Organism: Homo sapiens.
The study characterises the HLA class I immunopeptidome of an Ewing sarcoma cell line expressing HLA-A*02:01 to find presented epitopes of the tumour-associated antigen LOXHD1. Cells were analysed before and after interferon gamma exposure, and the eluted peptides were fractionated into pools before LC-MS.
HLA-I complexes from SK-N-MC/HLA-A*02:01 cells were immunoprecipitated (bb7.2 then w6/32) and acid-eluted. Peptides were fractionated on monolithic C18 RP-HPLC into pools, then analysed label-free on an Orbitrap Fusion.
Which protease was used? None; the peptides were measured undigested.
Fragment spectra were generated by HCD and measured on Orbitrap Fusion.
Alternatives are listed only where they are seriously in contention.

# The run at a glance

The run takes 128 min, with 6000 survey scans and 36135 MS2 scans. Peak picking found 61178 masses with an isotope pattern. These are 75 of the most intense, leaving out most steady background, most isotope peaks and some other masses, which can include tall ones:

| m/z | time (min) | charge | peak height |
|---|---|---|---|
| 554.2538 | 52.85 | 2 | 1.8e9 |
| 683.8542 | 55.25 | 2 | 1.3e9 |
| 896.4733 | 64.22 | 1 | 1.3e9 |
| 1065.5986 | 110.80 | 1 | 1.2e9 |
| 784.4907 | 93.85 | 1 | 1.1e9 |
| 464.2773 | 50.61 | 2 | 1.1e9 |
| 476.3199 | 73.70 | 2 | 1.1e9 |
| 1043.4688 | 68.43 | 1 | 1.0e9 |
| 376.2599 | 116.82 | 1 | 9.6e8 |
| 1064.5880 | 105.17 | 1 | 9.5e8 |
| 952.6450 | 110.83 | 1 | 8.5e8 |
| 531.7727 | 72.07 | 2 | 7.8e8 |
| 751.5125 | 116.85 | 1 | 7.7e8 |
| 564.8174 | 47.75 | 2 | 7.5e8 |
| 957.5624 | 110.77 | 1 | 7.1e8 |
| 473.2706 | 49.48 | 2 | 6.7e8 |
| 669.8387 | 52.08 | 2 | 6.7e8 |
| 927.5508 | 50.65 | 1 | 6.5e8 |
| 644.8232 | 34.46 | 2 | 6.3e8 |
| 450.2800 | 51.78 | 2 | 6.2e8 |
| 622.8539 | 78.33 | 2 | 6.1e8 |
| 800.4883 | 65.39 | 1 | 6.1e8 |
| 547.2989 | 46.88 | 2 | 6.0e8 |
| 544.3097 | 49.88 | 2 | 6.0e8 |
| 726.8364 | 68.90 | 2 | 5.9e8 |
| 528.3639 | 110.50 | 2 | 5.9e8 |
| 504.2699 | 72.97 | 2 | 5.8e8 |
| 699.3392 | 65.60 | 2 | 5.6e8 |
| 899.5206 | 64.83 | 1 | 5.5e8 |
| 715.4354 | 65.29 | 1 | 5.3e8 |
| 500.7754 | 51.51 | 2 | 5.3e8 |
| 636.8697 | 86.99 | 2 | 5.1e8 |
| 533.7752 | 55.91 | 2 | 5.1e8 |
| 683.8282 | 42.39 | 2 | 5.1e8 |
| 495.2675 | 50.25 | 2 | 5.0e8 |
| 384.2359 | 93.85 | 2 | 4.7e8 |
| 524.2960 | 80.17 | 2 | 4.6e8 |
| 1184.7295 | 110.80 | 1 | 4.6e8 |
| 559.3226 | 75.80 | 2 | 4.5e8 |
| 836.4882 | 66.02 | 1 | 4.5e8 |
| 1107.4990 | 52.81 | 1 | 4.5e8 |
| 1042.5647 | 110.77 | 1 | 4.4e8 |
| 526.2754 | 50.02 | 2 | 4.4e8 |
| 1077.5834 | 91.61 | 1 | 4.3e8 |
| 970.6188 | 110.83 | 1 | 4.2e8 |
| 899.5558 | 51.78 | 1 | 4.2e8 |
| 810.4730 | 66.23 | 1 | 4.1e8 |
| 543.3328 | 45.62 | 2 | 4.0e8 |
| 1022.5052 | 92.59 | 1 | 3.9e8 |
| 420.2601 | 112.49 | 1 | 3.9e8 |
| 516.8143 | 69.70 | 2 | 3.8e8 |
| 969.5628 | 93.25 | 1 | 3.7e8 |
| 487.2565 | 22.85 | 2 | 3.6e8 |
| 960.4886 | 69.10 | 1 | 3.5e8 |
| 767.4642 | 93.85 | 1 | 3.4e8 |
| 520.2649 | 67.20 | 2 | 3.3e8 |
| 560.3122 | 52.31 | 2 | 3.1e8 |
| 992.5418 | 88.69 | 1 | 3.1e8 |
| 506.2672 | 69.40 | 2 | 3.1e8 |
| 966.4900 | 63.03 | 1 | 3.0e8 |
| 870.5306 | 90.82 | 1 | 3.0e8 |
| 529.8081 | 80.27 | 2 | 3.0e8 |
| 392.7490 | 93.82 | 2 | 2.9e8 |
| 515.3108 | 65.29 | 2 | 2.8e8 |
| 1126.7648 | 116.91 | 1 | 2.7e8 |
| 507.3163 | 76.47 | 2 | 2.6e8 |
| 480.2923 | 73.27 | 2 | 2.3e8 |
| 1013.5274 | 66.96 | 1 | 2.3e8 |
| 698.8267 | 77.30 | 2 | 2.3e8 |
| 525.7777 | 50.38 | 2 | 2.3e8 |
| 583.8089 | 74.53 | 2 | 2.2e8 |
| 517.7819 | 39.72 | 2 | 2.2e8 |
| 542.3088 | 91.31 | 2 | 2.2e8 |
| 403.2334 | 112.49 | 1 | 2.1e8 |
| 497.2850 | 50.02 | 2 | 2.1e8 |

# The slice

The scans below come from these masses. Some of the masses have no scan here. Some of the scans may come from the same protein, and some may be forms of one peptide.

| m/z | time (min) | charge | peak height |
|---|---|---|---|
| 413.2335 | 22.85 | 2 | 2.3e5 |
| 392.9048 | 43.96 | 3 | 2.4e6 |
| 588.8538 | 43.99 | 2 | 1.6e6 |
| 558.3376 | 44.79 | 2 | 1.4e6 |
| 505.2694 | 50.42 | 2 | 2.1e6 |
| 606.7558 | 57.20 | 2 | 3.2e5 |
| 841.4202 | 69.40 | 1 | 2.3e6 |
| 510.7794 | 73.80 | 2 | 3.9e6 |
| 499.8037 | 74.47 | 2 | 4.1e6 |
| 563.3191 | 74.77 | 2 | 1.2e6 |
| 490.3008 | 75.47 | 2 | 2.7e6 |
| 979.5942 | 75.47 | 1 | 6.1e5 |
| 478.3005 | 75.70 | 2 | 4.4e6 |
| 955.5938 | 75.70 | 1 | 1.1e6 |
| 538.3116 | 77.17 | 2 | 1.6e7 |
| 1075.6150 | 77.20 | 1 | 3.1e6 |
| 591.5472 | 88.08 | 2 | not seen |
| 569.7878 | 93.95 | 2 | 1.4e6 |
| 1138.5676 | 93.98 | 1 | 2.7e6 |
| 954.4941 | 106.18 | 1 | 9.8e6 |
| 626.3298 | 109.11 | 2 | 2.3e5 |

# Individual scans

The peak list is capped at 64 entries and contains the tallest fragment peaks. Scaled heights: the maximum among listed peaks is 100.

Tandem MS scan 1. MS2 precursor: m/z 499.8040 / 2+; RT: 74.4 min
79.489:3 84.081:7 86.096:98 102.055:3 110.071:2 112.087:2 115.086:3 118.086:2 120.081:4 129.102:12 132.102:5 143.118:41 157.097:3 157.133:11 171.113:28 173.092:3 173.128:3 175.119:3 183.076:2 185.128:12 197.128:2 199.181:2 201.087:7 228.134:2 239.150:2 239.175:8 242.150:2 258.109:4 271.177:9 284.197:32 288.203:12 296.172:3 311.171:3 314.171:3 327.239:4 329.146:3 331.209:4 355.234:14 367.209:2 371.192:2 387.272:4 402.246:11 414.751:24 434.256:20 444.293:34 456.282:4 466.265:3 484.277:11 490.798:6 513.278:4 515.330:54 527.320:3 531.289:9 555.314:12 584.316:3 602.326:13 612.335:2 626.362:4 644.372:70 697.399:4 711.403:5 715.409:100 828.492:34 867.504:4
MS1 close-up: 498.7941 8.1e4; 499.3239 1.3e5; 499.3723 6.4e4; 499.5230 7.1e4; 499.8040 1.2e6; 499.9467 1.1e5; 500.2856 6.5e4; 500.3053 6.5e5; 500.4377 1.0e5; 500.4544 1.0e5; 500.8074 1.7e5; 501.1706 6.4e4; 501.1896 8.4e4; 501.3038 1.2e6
Interpretation: GLLAEAGVRL (0.99)
What each peak is: [(86.096, "imm L/I"), (102.055, "imm E"), (112.087, "imm R-NH3"), (129.102, "internal-GV-CO"), (132.102, "y1"), (143.118, "a2"), (157.097, "internal-GV"), (157.133, "internal-LA-CO"), (171.113, "b2"), (173.092, "internal-AE-CO"), (183.076, "internal-AE-H2O"), (185.128, "internal-LA"), (201.087, "internal-AE"), (228.134, "internal-AGV"), (258.109, "internal-EAG"), (271.177, "y2-NH3"), (284.197, "b3"), (288.203, "y2"), (314.171, "internal-LAE"), (327.239, "a4"), (329.146, "internal-AEAG"), (355.234, "b4"), (387.272, "y3"), (414.751, "y8++"), (434.256, "b9++"), (444.293, "y4"), (456.282, "a5"), (466.265, "b5-H2O"), (484.277, "b5"), (490.798, "parent-H2O++"), (515.330, "y5"), (527.320, "a6"), (555.314, "b6"), (612.335, "b7"), (626.362, "y6-H2O"), (644.372, "y6"), (697.399, "y7-H2O"), (711.403, "b8"), (715.409, "y7"), (828.492, "y8"), (867.504, "b9")]

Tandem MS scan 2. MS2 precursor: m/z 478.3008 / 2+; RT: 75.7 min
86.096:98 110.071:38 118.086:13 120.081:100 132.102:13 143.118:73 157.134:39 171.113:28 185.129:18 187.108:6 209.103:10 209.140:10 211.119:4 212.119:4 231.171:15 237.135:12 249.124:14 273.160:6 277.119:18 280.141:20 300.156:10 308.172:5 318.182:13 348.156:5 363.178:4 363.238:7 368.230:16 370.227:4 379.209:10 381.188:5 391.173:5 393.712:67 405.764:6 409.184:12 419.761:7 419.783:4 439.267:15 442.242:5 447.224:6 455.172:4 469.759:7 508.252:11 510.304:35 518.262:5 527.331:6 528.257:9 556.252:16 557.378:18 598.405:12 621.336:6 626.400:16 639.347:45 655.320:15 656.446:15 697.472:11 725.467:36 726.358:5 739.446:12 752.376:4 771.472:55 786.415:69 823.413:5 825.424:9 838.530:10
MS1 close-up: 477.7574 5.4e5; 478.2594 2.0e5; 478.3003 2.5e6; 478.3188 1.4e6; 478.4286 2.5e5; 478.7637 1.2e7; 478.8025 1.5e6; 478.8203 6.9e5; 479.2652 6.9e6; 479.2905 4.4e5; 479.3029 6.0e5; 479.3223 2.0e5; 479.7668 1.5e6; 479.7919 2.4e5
Interpretation: ALDVARLVV (0.99)
What each peak is: [(86.096, "imm L/I"), (118.086, "y1"), (157.134, "a2"), (185.129, "b2"), (300.156, "b3"), (370.227, "b7++"), (419.761, "b8++"), (442.242, "internal-DVAR"), (557.378, "y5"), (656.446, "y6"), (739.446, "b7"), (771.472, "y7")]
Apparently also in the isolation window: GLFEAAHVL [z=2] - y1 132.102, b2 171.113, y2 231.171, b3 318.182, y3 368.230, y4 439.267, b4 447.224, y5 510.304, b5 518.262, y6 639.347, b7 726.358, y7 786.415, b8 825.424

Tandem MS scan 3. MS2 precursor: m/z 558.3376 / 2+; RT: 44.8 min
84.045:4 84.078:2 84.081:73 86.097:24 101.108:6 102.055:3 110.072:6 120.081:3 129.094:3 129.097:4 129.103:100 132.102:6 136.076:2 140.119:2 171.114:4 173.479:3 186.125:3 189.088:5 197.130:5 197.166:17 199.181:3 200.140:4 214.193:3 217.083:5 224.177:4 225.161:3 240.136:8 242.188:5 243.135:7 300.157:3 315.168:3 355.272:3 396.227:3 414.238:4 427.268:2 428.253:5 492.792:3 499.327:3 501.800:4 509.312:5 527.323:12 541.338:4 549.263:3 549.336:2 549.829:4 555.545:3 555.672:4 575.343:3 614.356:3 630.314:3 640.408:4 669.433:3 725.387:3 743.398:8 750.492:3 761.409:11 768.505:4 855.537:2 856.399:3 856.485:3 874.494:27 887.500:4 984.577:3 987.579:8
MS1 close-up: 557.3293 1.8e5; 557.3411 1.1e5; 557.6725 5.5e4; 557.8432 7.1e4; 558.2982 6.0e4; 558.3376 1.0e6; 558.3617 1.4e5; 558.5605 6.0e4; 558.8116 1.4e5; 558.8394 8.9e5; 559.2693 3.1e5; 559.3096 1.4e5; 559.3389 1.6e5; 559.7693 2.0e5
Interpretation: KILGEKVSEI (0.99)
What each peak is: [(84.045, "imm E-H2O"), (84.081, "imm K-NH3"), (86.097, "imm L/I"), (101.108, "a1"), (102.055, "imm E"), (132.102, "y1"), (214.193, "a2"), (224.177, "b2-H2O"), (225.161, "b2-NH3"), (242.188, "b2"), (243.135, "y2-H2O"), (300.157, "internal-LGE"), (315.168, "internal-GEK"), (355.272, "b3"), (414.238, "internal-GEKV"), (428.253, "internal-LGEK"), (492.792, "b9++"), (541.338, "b5"), (549.336, "parent-H2O++"), (549.829, "parent-NH3++"), (575.343, "y5"), (669.433, "b6"), (743.398, "y7-H2O"), (750.492, "b7-H2O"), (761.409, "y7"), (768.505, "b7"), (855.537, "b8"), (856.485, "y8-H2O"), (874.494, "y8"), (984.577, "b9"), (987.579, "y9")]

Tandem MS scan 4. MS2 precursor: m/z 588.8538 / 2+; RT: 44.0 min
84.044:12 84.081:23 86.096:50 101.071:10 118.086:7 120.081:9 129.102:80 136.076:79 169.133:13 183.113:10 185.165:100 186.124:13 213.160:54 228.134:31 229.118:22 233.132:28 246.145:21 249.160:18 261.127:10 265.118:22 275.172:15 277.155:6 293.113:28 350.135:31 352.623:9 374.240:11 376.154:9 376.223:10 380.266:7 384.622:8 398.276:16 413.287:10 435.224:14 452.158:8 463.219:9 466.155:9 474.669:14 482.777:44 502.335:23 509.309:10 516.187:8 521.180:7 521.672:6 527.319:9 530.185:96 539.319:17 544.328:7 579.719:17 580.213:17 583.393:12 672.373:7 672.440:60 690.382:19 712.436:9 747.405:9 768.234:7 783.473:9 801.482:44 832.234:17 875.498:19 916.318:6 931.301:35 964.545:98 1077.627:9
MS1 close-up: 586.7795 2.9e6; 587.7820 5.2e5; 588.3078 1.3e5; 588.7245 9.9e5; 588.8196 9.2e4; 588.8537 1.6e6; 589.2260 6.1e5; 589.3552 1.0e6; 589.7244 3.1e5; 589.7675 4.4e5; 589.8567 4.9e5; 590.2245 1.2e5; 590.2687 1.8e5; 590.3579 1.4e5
Interpretation: VLYEGIKVGKA (0.99)
What each peak is: [(84.044, "imm E-H2O"), (84.081, "imm K-NH3"), (86.096, "imm L/I"), (136.076, "imm Y"), (185.165, "a2"), (186.124, "internal-GK"), (213.160, "b2"), (249.160, "internal-LY-CO"), (265.118, "internal-YE-CO"), (275.172, "y3"), (277.155, "internal-LY"), (293.113, "internal-YE"), (350.135, "internal-YEG"), (374.240, "y4"), (376.223, "b3"), (398.276, "internal-GIKV"), (413.287, "internal-KVGK"), (463.219, "internal-LYEG"), (482.777, "y9++"), (502.335, "y5"), (539.319, "y10++"), (544.328, "b10++"), (672.440, "y7"), (783.473, "y8-H2O"), (801.482, "y8"), (964.545, "y9"), (1077.627, "y10")]

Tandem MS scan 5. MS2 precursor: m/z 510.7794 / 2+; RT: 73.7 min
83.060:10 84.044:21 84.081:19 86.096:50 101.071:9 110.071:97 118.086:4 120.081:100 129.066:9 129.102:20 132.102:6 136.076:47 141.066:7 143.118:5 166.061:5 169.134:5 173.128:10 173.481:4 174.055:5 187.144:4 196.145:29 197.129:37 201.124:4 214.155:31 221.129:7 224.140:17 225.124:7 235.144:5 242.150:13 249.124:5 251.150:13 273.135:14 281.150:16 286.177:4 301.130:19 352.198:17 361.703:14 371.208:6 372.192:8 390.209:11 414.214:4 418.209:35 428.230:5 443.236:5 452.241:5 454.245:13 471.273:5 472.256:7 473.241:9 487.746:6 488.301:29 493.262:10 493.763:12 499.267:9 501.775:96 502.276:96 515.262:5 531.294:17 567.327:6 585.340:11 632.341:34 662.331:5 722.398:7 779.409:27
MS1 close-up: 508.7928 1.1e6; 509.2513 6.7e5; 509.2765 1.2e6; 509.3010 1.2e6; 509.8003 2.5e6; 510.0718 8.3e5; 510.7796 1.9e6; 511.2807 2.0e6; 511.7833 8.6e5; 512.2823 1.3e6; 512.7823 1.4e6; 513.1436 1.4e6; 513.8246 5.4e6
Interpretation: QLFTIHYV (0.98)
What each peak is: [(84.044, "imm Q-NH3"), (86.096, "imm L/I"), (101.071, "a1"), (110.071, "imm H"), (118.086, "y1"), (120.081, "imm F"), (136.076, "imm Y"), (214.155, "a2"), (221.129, "internal-FT-CO"), (224.140, "b2-H2O"), (225.124, "b2-NH3"), (242.150, "b2"), (249.124, "internal-FT"), (251.150, "internal-IH"), (273.135, "internal-HY-CO"), (281.150, "y2"), (301.130, "internal-HY"), (352.198, "internal-TIH"), (361.703, "b6-H2O++"), (371.208, "b3-H2O"), (372.192, "b3-NH3"), (390.209, "y6++"), (414.214, "internal-IHY"), (418.209, "y3"), (443.236, "b7-H2O++"), (452.241, "b7++"), (472.256, "b4-H2O"), (473.241, "b4-NH3"), (499.267, "internal-FTIH"), (501.775, "parent-H2O++"), (502.276, "parent-H2O++ 13C"), (515.262, "internal-TIHY"), (531.294, "y4"), (585.340, "b5-H2O"), (632.341, "y5"), (722.398, "b6-H2O"), (779.409, "y6")]

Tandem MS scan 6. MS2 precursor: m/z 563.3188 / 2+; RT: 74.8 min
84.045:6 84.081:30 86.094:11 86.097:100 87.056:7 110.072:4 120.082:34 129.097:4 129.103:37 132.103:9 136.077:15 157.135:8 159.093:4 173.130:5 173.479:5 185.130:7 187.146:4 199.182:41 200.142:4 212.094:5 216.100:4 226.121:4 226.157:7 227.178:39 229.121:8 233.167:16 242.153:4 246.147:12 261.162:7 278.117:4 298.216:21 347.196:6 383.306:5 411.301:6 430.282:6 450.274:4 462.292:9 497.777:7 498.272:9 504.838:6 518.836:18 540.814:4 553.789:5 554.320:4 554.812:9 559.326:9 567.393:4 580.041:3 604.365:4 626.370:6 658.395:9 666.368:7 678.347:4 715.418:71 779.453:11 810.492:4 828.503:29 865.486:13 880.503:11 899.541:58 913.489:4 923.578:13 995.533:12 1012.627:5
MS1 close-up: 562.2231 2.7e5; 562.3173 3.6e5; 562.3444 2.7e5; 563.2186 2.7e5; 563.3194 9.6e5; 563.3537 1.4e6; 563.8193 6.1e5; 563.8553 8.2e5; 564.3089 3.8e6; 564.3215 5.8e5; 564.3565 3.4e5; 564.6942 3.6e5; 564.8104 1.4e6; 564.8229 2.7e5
Interpretation: FLKNYLTNL (0.99)
What each peak is: [(84.081, "imm K-NH3"), (86.097, "imm L/I"), (87.056, "imm N"), (120.082, "imm F"), (132.103, "y1"), (136.077, "imm Y"), (229.121, "y2-NH3"), (233.167, "a2"), (246.147, "y2"), (261.162, "b2"), (347.196, "y3"), (497.777, "b8++"), (554.320, "parent-H2O++"), (554.812, "parent-NH3++"), (666.368, "b5"), (779.453, "b6"), (865.486, "y7"), (880.503, "b7")]
Apparently also in the isolation window: LLALGVERALA [z=2] - b2 227.178, b3 298.216, b4 411.301, y4 430.282, y5 559.326, b6 567.393, y6 658.395, y7 715.418, y8 828.503, y9 899.541, b9 923.578, y10 1012.627

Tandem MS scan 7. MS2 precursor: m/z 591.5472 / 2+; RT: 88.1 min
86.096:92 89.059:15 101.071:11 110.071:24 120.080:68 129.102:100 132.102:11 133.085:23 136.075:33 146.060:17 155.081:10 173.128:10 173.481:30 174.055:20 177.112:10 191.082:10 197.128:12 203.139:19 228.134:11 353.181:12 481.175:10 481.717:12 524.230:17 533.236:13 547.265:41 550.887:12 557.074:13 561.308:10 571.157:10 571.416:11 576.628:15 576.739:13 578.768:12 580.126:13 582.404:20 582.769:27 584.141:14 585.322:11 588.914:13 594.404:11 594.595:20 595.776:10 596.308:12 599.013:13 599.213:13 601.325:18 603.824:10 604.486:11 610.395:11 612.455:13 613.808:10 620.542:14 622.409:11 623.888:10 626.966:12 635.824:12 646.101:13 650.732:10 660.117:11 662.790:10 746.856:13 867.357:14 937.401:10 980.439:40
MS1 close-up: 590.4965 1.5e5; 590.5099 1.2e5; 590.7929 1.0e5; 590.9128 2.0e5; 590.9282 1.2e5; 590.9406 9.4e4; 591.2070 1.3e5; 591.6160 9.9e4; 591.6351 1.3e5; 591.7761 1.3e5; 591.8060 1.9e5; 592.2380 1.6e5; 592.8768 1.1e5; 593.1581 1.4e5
Interpretation: unknown

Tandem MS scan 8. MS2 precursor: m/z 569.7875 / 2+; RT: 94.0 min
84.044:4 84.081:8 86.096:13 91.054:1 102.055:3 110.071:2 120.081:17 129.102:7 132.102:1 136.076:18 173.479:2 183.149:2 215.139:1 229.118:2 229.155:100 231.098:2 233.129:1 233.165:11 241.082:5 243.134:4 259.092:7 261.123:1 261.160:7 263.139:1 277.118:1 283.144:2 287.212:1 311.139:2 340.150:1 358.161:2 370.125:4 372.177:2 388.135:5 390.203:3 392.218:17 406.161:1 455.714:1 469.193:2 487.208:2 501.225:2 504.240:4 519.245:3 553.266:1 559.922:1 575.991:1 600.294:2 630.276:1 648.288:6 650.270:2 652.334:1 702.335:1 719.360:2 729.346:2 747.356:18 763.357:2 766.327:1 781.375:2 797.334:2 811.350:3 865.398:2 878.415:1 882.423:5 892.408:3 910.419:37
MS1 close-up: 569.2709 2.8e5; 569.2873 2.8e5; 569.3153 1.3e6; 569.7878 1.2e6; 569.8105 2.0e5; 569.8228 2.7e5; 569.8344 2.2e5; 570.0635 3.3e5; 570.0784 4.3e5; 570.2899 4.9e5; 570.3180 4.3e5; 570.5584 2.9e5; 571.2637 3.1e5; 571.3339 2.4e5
Interpretation: FLEEEVYPL (0.99)
What each peak is: [(84.044, "imm E-H2O"), (86.096, "imm L/I"), (102.055, "imm E"), (120.081, "imm F"), (132.102, "y1"), (136.076, "imm Y"), (215.139, "internal-LE-CO"), (229.118, "internal-EV"), (229.155, "y2"), (231.098, "internal-EE-CO"), (233.129, "internal-YP-CO"), (233.165, "a2"), (241.082, "internal-EE-H2O"), (243.134, "internal-LE"), (259.092, "internal-EE"), (261.123, "internal-YP"), (261.160, "b2"), (263.139, "internal-VY"), (340.150, "internal-EEV-H2O"), (358.161, "internal-EEV"), (370.125, "internal-EEE-H2O"), (372.177, "internal-LEE"), (388.135, "internal-EEE"), (390.203, "b3"), (392.218, "y3"), (519.245, "b4"), (630.276, "b5-H2O"), (648.288, "b5"), (719.360, "a6"), (729.346, "b6-H2O"), (747.356, "b6"), (878.415, "y7"), (882.423, "a7"), (892.408, "b7-H2O"), (910.419, "b7")]

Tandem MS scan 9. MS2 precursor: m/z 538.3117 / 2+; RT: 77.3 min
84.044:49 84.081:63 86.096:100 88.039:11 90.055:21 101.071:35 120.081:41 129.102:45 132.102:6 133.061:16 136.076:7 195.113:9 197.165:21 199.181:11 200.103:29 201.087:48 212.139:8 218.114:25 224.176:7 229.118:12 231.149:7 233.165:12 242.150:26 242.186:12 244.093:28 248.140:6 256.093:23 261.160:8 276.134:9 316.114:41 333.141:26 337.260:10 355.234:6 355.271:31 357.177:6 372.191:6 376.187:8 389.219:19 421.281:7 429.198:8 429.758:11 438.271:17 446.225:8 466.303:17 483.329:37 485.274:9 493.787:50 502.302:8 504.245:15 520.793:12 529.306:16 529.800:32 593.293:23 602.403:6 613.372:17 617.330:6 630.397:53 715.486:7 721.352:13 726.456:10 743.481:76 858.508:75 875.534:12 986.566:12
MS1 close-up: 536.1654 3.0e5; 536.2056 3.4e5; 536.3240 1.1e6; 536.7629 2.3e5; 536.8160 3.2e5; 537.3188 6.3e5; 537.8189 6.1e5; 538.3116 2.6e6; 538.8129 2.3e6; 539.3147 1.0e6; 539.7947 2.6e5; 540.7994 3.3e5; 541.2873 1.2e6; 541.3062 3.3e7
Interpretation: KLLQFLDQA (0.99)
What each peak is: [(84.044, "imm Q-NH3"), (84.081, "imm K-NH3"), (86.096, "imm L/I"), (88.039, "imm D"), (90.055, "y1"), (101.071, "imm Q"), (120.081, "imm F"), (200.103, "y2-H2O"), (201.087, "y2-NH3"), (218.114, "y2"), (224.176, "b2-H2O"), (229.118, "internal-LD"), (233.165, "b4-H2O++"), (242.150, "internal-LQ"), (242.186, "b2"), (244.093, "internal-DQ"), (248.140, "internal-QF-CO"), (261.160, "internal-FL"), (276.134, "internal-QF"), (316.114, "y3-NH3"), (333.141, "y3"), (337.260, "b3-H2O"), (355.234, "internal-LLQ"), (355.271, "b3"), (357.177, "internal-LDQ"), (376.187, "internal-FLD"), (389.219, "internal-LQF"), (429.198, "y4-NH3"), (429.758, "b7++"), (446.225, "y4"), (466.303, "b4-NH3"), (483.329, "b4"), (485.274, "b8-NH3++"), (493.787, "b8++"), (502.302, "internal-LLQF"), (504.245, "internal-QFLD"), (529.306, "parent-H2O++"), (529.800, "parent-NH3++"), (593.293, "y5"), (602.403, "a5"), (613.372, "b5-NH3"), (630.397, "b5"), (715.486, "a6"), (721.352, "y6"), (726.456, "b6-NH3"), (743.481, "b6"), (858.508, "b7"), (986.566, "b8")]

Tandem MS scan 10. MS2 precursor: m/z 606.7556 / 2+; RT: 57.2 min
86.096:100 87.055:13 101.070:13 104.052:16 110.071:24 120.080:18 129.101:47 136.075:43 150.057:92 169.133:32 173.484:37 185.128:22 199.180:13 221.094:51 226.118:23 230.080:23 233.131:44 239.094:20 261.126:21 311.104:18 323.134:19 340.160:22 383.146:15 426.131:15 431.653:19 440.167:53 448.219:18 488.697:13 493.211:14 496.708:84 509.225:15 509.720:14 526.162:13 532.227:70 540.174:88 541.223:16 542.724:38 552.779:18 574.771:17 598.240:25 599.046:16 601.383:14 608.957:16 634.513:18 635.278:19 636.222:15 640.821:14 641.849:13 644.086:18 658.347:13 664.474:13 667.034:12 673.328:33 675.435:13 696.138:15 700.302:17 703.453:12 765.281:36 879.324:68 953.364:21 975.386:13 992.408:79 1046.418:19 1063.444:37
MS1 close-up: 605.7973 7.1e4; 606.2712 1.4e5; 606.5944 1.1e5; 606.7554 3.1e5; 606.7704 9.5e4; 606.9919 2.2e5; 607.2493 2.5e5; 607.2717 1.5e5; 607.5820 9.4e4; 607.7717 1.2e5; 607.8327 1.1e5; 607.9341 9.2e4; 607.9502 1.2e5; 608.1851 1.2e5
Interpretation: YM[Oxidation]DNPQNLAM (0.99)
What each peak is: [(86.096, "imm L/I"), (87.055, "imm N"), (101.070, "imm Q"), (104.052, "imm M"), (136.075, "imm Y"), (150.057, "y1"), (185.128, "internal-LA"), (221.094, "y2"), (226.118, "internal-PQ"), (311.104, "b2"), (340.160, "internal-NPQ"), (426.131, "b3"), (448.219, "y4"), (540.174, "b4"), (598.240, "parent-NH3++"), (673.328, "y6"), (765.281, "b6"), (879.324, "b7"), (975.386, "b8-NH3"), (992.408, "b8"), (1046.418, "b9-NH3"), (1063.444, "b9")]

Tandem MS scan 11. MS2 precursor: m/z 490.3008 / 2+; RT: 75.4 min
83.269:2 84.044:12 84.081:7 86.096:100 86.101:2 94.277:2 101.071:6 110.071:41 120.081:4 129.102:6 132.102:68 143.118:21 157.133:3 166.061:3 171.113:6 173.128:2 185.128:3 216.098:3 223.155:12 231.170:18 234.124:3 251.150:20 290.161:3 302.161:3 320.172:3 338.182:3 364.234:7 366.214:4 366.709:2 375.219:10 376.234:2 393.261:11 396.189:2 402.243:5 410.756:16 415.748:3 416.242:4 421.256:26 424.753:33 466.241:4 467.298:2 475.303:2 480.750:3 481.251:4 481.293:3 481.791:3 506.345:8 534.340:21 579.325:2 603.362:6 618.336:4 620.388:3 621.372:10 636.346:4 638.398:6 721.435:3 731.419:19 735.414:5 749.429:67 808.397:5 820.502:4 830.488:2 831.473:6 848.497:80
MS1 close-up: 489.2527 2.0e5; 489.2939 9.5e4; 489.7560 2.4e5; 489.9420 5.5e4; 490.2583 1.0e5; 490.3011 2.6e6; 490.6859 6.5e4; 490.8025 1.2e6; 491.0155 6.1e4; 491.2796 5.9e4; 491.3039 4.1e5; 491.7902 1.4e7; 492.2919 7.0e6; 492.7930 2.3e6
Interpretation: GLIHISQVI (0.99)
What each peak is: [(84.044, "imm Q-NH3"), (86.096, "imm L/I"), (101.071, "imm Q"), (110.071, "imm H"), (132.102, "y1"), (143.118, "a2"), (171.113, "b2"), (216.098, "internal-SQ"), (223.155, "internal-IH-CO"), (231.170, "y2"), (251.150, "internal-IH"), (320.172, "internal-HIS-H2O"), (338.182, "internal-HIS"), (364.234, "internal-LIH"), (366.214, "b7-H2O++"), (366.709, "b7-NH3++"), (375.219, "b7++"), (393.261, "a4"), (415.748, "b8-H2O++"), (416.242, "b8-NH3++"), (421.256, "b4"), (424.753, "b8++"), (466.241, "internal-HISQ"), (481.293, "parent-H2O++"), (481.791, "parent-NH3++"), (506.345, "a5"), (534.340, "b5"), (603.362, "b6-H2O"), (621.372, "b6"), (721.435, "a7"), (731.419, "b7-H2O"), (749.429, "b7"), (820.502, "a8"), (830.488, "b8-H2O"), (831.473, "b8-NH3"), (848.497, "b8")]

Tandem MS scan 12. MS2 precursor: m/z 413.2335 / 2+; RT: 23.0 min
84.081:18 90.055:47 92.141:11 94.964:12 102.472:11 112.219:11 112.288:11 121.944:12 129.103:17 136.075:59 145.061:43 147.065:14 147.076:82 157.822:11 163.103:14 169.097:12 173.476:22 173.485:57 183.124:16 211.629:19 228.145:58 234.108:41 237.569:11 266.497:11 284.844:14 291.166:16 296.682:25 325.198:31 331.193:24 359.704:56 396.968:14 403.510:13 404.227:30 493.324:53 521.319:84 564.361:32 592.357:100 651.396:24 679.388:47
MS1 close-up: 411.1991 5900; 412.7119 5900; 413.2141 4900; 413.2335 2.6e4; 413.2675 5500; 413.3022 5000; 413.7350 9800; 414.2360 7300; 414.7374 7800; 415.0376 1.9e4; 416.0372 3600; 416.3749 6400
Interpretation: not identified

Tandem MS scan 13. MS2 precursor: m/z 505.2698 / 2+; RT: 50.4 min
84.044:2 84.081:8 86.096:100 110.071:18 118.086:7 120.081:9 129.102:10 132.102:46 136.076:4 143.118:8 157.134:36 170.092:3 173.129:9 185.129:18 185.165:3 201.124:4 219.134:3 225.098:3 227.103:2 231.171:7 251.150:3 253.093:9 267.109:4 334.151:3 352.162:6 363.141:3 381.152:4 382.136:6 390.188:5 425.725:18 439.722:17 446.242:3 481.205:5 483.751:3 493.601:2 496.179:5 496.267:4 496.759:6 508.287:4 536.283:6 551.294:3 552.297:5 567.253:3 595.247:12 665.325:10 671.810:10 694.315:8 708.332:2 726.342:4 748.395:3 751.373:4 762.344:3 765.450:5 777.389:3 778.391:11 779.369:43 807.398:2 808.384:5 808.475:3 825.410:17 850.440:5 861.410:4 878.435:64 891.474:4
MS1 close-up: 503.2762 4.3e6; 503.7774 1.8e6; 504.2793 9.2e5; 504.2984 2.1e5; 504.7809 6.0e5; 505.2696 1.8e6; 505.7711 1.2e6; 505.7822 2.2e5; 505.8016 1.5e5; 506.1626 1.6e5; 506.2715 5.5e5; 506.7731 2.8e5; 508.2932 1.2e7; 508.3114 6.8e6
Interpretation: ALVDHENVI (0.99)
What each peak is: [(84.044, "imm E-H2O"), (86.096, "imm L/I"), (110.071, "imm H"), (132.102, "y1"), (157.134, "a2"), (185.129, "b2"), (225.098, "internal-DH-CO"), (231.171, "y2"), (253.093, "internal-DH"), (267.109, "internal-HE"), (352.162, "internal-VDH"), (363.141, "internal-HEN-H2O"), (381.152, "internal-HEN"), (382.136, "internal-DHE"), (390.188, "b7++"), (439.722, "b8++"), (481.205, "internal-VDHE"), (496.179, "internal-DHEN"), (496.267, "parent-H2O++"), (496.759, "parent-NH3++"), (508.287, "a5"), (536.283, "b5"), (665.325, "b6"), (708.332, "y6-H2O"), (726.342, "y6"), (751.373, "a7"), (762.344, "b7-NH3"), (779.369, "b7"), (807.398, "y7-H2O"), (808.384, "y7-NH3"), (825.410, "y7"), (850.440, "a8"), (861.410, "b8-NH3"), (878.435, "b8")]

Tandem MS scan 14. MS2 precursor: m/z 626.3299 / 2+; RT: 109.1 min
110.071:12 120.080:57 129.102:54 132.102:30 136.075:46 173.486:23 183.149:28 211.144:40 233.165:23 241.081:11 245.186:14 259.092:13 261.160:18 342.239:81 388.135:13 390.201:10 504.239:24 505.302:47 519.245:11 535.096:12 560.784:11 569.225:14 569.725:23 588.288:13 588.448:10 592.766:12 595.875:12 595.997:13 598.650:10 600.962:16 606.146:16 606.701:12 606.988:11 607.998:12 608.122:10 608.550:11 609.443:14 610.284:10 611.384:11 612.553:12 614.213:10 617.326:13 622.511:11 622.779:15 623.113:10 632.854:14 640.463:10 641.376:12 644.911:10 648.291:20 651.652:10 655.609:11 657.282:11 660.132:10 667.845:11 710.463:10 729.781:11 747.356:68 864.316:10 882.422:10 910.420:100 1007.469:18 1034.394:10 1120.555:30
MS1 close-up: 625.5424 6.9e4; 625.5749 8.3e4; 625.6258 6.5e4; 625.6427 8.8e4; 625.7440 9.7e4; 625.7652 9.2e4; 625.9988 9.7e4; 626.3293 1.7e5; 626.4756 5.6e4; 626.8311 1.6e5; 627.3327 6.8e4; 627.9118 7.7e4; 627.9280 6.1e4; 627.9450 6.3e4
Compared with scan 8, this peptide measures about 113.08 Da heavier. Recurring here: scan 8's b2, b3, b4, b5, b6, b7 and y1. Moved by the same mass: scan 8's y2 to 342.239 (y3 here), y3 to 505.302 (y4 here).
Interpretation: FLEEEVYPLL (0.99)
What each peak is: [(120.080, "imm F"), (132.102, "y1"), (136.075, "imm Y"), (183.149, "internal-PL-CO"), (211.144, "internal-PL"), (233.165, "a2"), (241.081, "internal-EE-H2O"), (245.186, "y2"), (259.092, "internal-EE"), (261.160, "b2"), (342.239, "y3"), (388.135, "internal-EEE"), (390.201, "b3"), (505.302, "y4"), (519.245, "b4"), (617.326, "parent-H2O++"), (648.291, "b5"), (747.356, "b6"), (882.422, "a7"), (910.420, "b7"), (1007.469, "b8"), (1120.555, "b9")]

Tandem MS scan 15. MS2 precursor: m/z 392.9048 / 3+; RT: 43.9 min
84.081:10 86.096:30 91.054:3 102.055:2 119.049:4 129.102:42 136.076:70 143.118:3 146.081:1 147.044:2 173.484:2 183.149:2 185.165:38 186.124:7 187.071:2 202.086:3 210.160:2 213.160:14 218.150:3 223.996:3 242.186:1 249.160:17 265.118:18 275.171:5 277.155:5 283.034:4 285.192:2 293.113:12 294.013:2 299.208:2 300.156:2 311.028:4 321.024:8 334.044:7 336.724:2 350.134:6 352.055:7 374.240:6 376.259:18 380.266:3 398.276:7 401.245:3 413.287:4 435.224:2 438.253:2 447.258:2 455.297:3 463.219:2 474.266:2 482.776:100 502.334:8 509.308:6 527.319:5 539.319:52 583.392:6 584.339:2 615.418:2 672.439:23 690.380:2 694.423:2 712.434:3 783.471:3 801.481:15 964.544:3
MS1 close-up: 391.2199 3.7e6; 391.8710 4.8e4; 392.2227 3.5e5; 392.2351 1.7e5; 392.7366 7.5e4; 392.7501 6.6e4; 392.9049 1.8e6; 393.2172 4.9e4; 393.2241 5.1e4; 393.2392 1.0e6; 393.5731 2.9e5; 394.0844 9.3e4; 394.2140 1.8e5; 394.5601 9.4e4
The same neutral mass as scan 4, in a different charge state and at about the same time. Recurring here: that scan's y3, y4, y5, y7, y8, y9, y9++ and y10++.
Interpretation: VLYEGIKVGKA (0.99)
What each peak is: [(84.081, "imm K-NH3"), (86.096, "imm L/I"), (102.055, "imm E"), (136.076, "imm Y"), (185.165, "a2"), (186.124, "internal-GK"), (187.071, "internal-EG"), (213.160, "b2"), (218.150, "y2"), (242.186, "internal-IK"), (249.160, "internal-LY-CO"), (265.118, "internal-YE-CO"), (275.171, "y3"), (277.155, "internal-LY"), (285.192, "internal-KVG"), (293.113, "internal-YE"), (299.208, "internal-GIK"), (300.156, "internal-EGI"), (336.724, "y7++"), (350.134, "internal-YEG"), (374.240, "y4"), (398.276, "internal-GIKV"), (401.245, "y8++"), (413.287, "internal-KVGK"), (463.219, "internal-LYEG"), (474.266, "y9-NH3++"), (482.776, "y9++"), (502.334, "y5"), (539.319, "y10++"), (615.418, "y6"), (672.439, "y7"), (783.471, "y8-H2O"), (801.481, "y8"), (964.544, "y9")]

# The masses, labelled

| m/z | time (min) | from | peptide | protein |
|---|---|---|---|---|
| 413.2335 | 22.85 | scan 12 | no label | - |
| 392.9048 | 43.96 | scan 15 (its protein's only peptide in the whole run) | VLYEGIKVGKA | SLC31A2 (rests on one peptide) |
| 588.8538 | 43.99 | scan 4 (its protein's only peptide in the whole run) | VLYEGIKVGKA | SLC31A2 (rests on one peptide) |
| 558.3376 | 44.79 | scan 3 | KILGEKVSEI | BAZ2A |
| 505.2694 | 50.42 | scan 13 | ALVDHENVI | PHGDH |
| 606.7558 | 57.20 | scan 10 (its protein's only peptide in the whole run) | YM[Oxidation]DNPQNLAM | PLEKHA2 (rests on one peptide) |
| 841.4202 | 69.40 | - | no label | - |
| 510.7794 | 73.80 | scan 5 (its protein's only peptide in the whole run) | QLFTIHYV | GLCE (rests on one peptide) |
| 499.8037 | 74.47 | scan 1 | GLLAEAGVRL | PHGDH |
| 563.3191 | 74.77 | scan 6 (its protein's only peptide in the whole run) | FLKNYLTNL | CUL1 (rests on one peptide) |
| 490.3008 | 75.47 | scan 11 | GLIHISQVI | CDC6 |
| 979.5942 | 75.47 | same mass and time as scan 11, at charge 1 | GLIHISQVI | CDC6 |
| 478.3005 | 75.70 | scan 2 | ALDVARLVV | INTS1 |
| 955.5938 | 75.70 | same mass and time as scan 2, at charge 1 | ALDVARLVV | INTS1 |
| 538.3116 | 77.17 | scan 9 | KLLQFLDQA | INTS1 |
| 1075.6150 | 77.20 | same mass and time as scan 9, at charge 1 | KLLQFLDQA | INTS1 |
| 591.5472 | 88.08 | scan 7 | no label | - |
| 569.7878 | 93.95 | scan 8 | FLEEEVYPL | ADSL |
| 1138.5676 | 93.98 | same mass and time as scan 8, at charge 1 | FLEEEVYPL | ADSL |
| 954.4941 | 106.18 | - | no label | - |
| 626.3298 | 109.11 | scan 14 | FLEEEVYPLL | ADSL |

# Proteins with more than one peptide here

- Scans 1 and 13: 2 peptides of D-3-phosphoglycerate dehydrogenase (PHGDH, O43175). These scans cover residues 271-279 and 483-492 of its 533 residues.
- Scans 2 and 9: 2 peptides of Integrator complex subunit 1 (INTS1, Q8N201). These scans cover residues 1086-1094 and 1260-1268 of its 2190 residues.
- Scans 8 and 14: 2 peptides of Adenylosuccinate lyase (ADSL, P30566). These scans cover residues 460-469 of its 484 residues.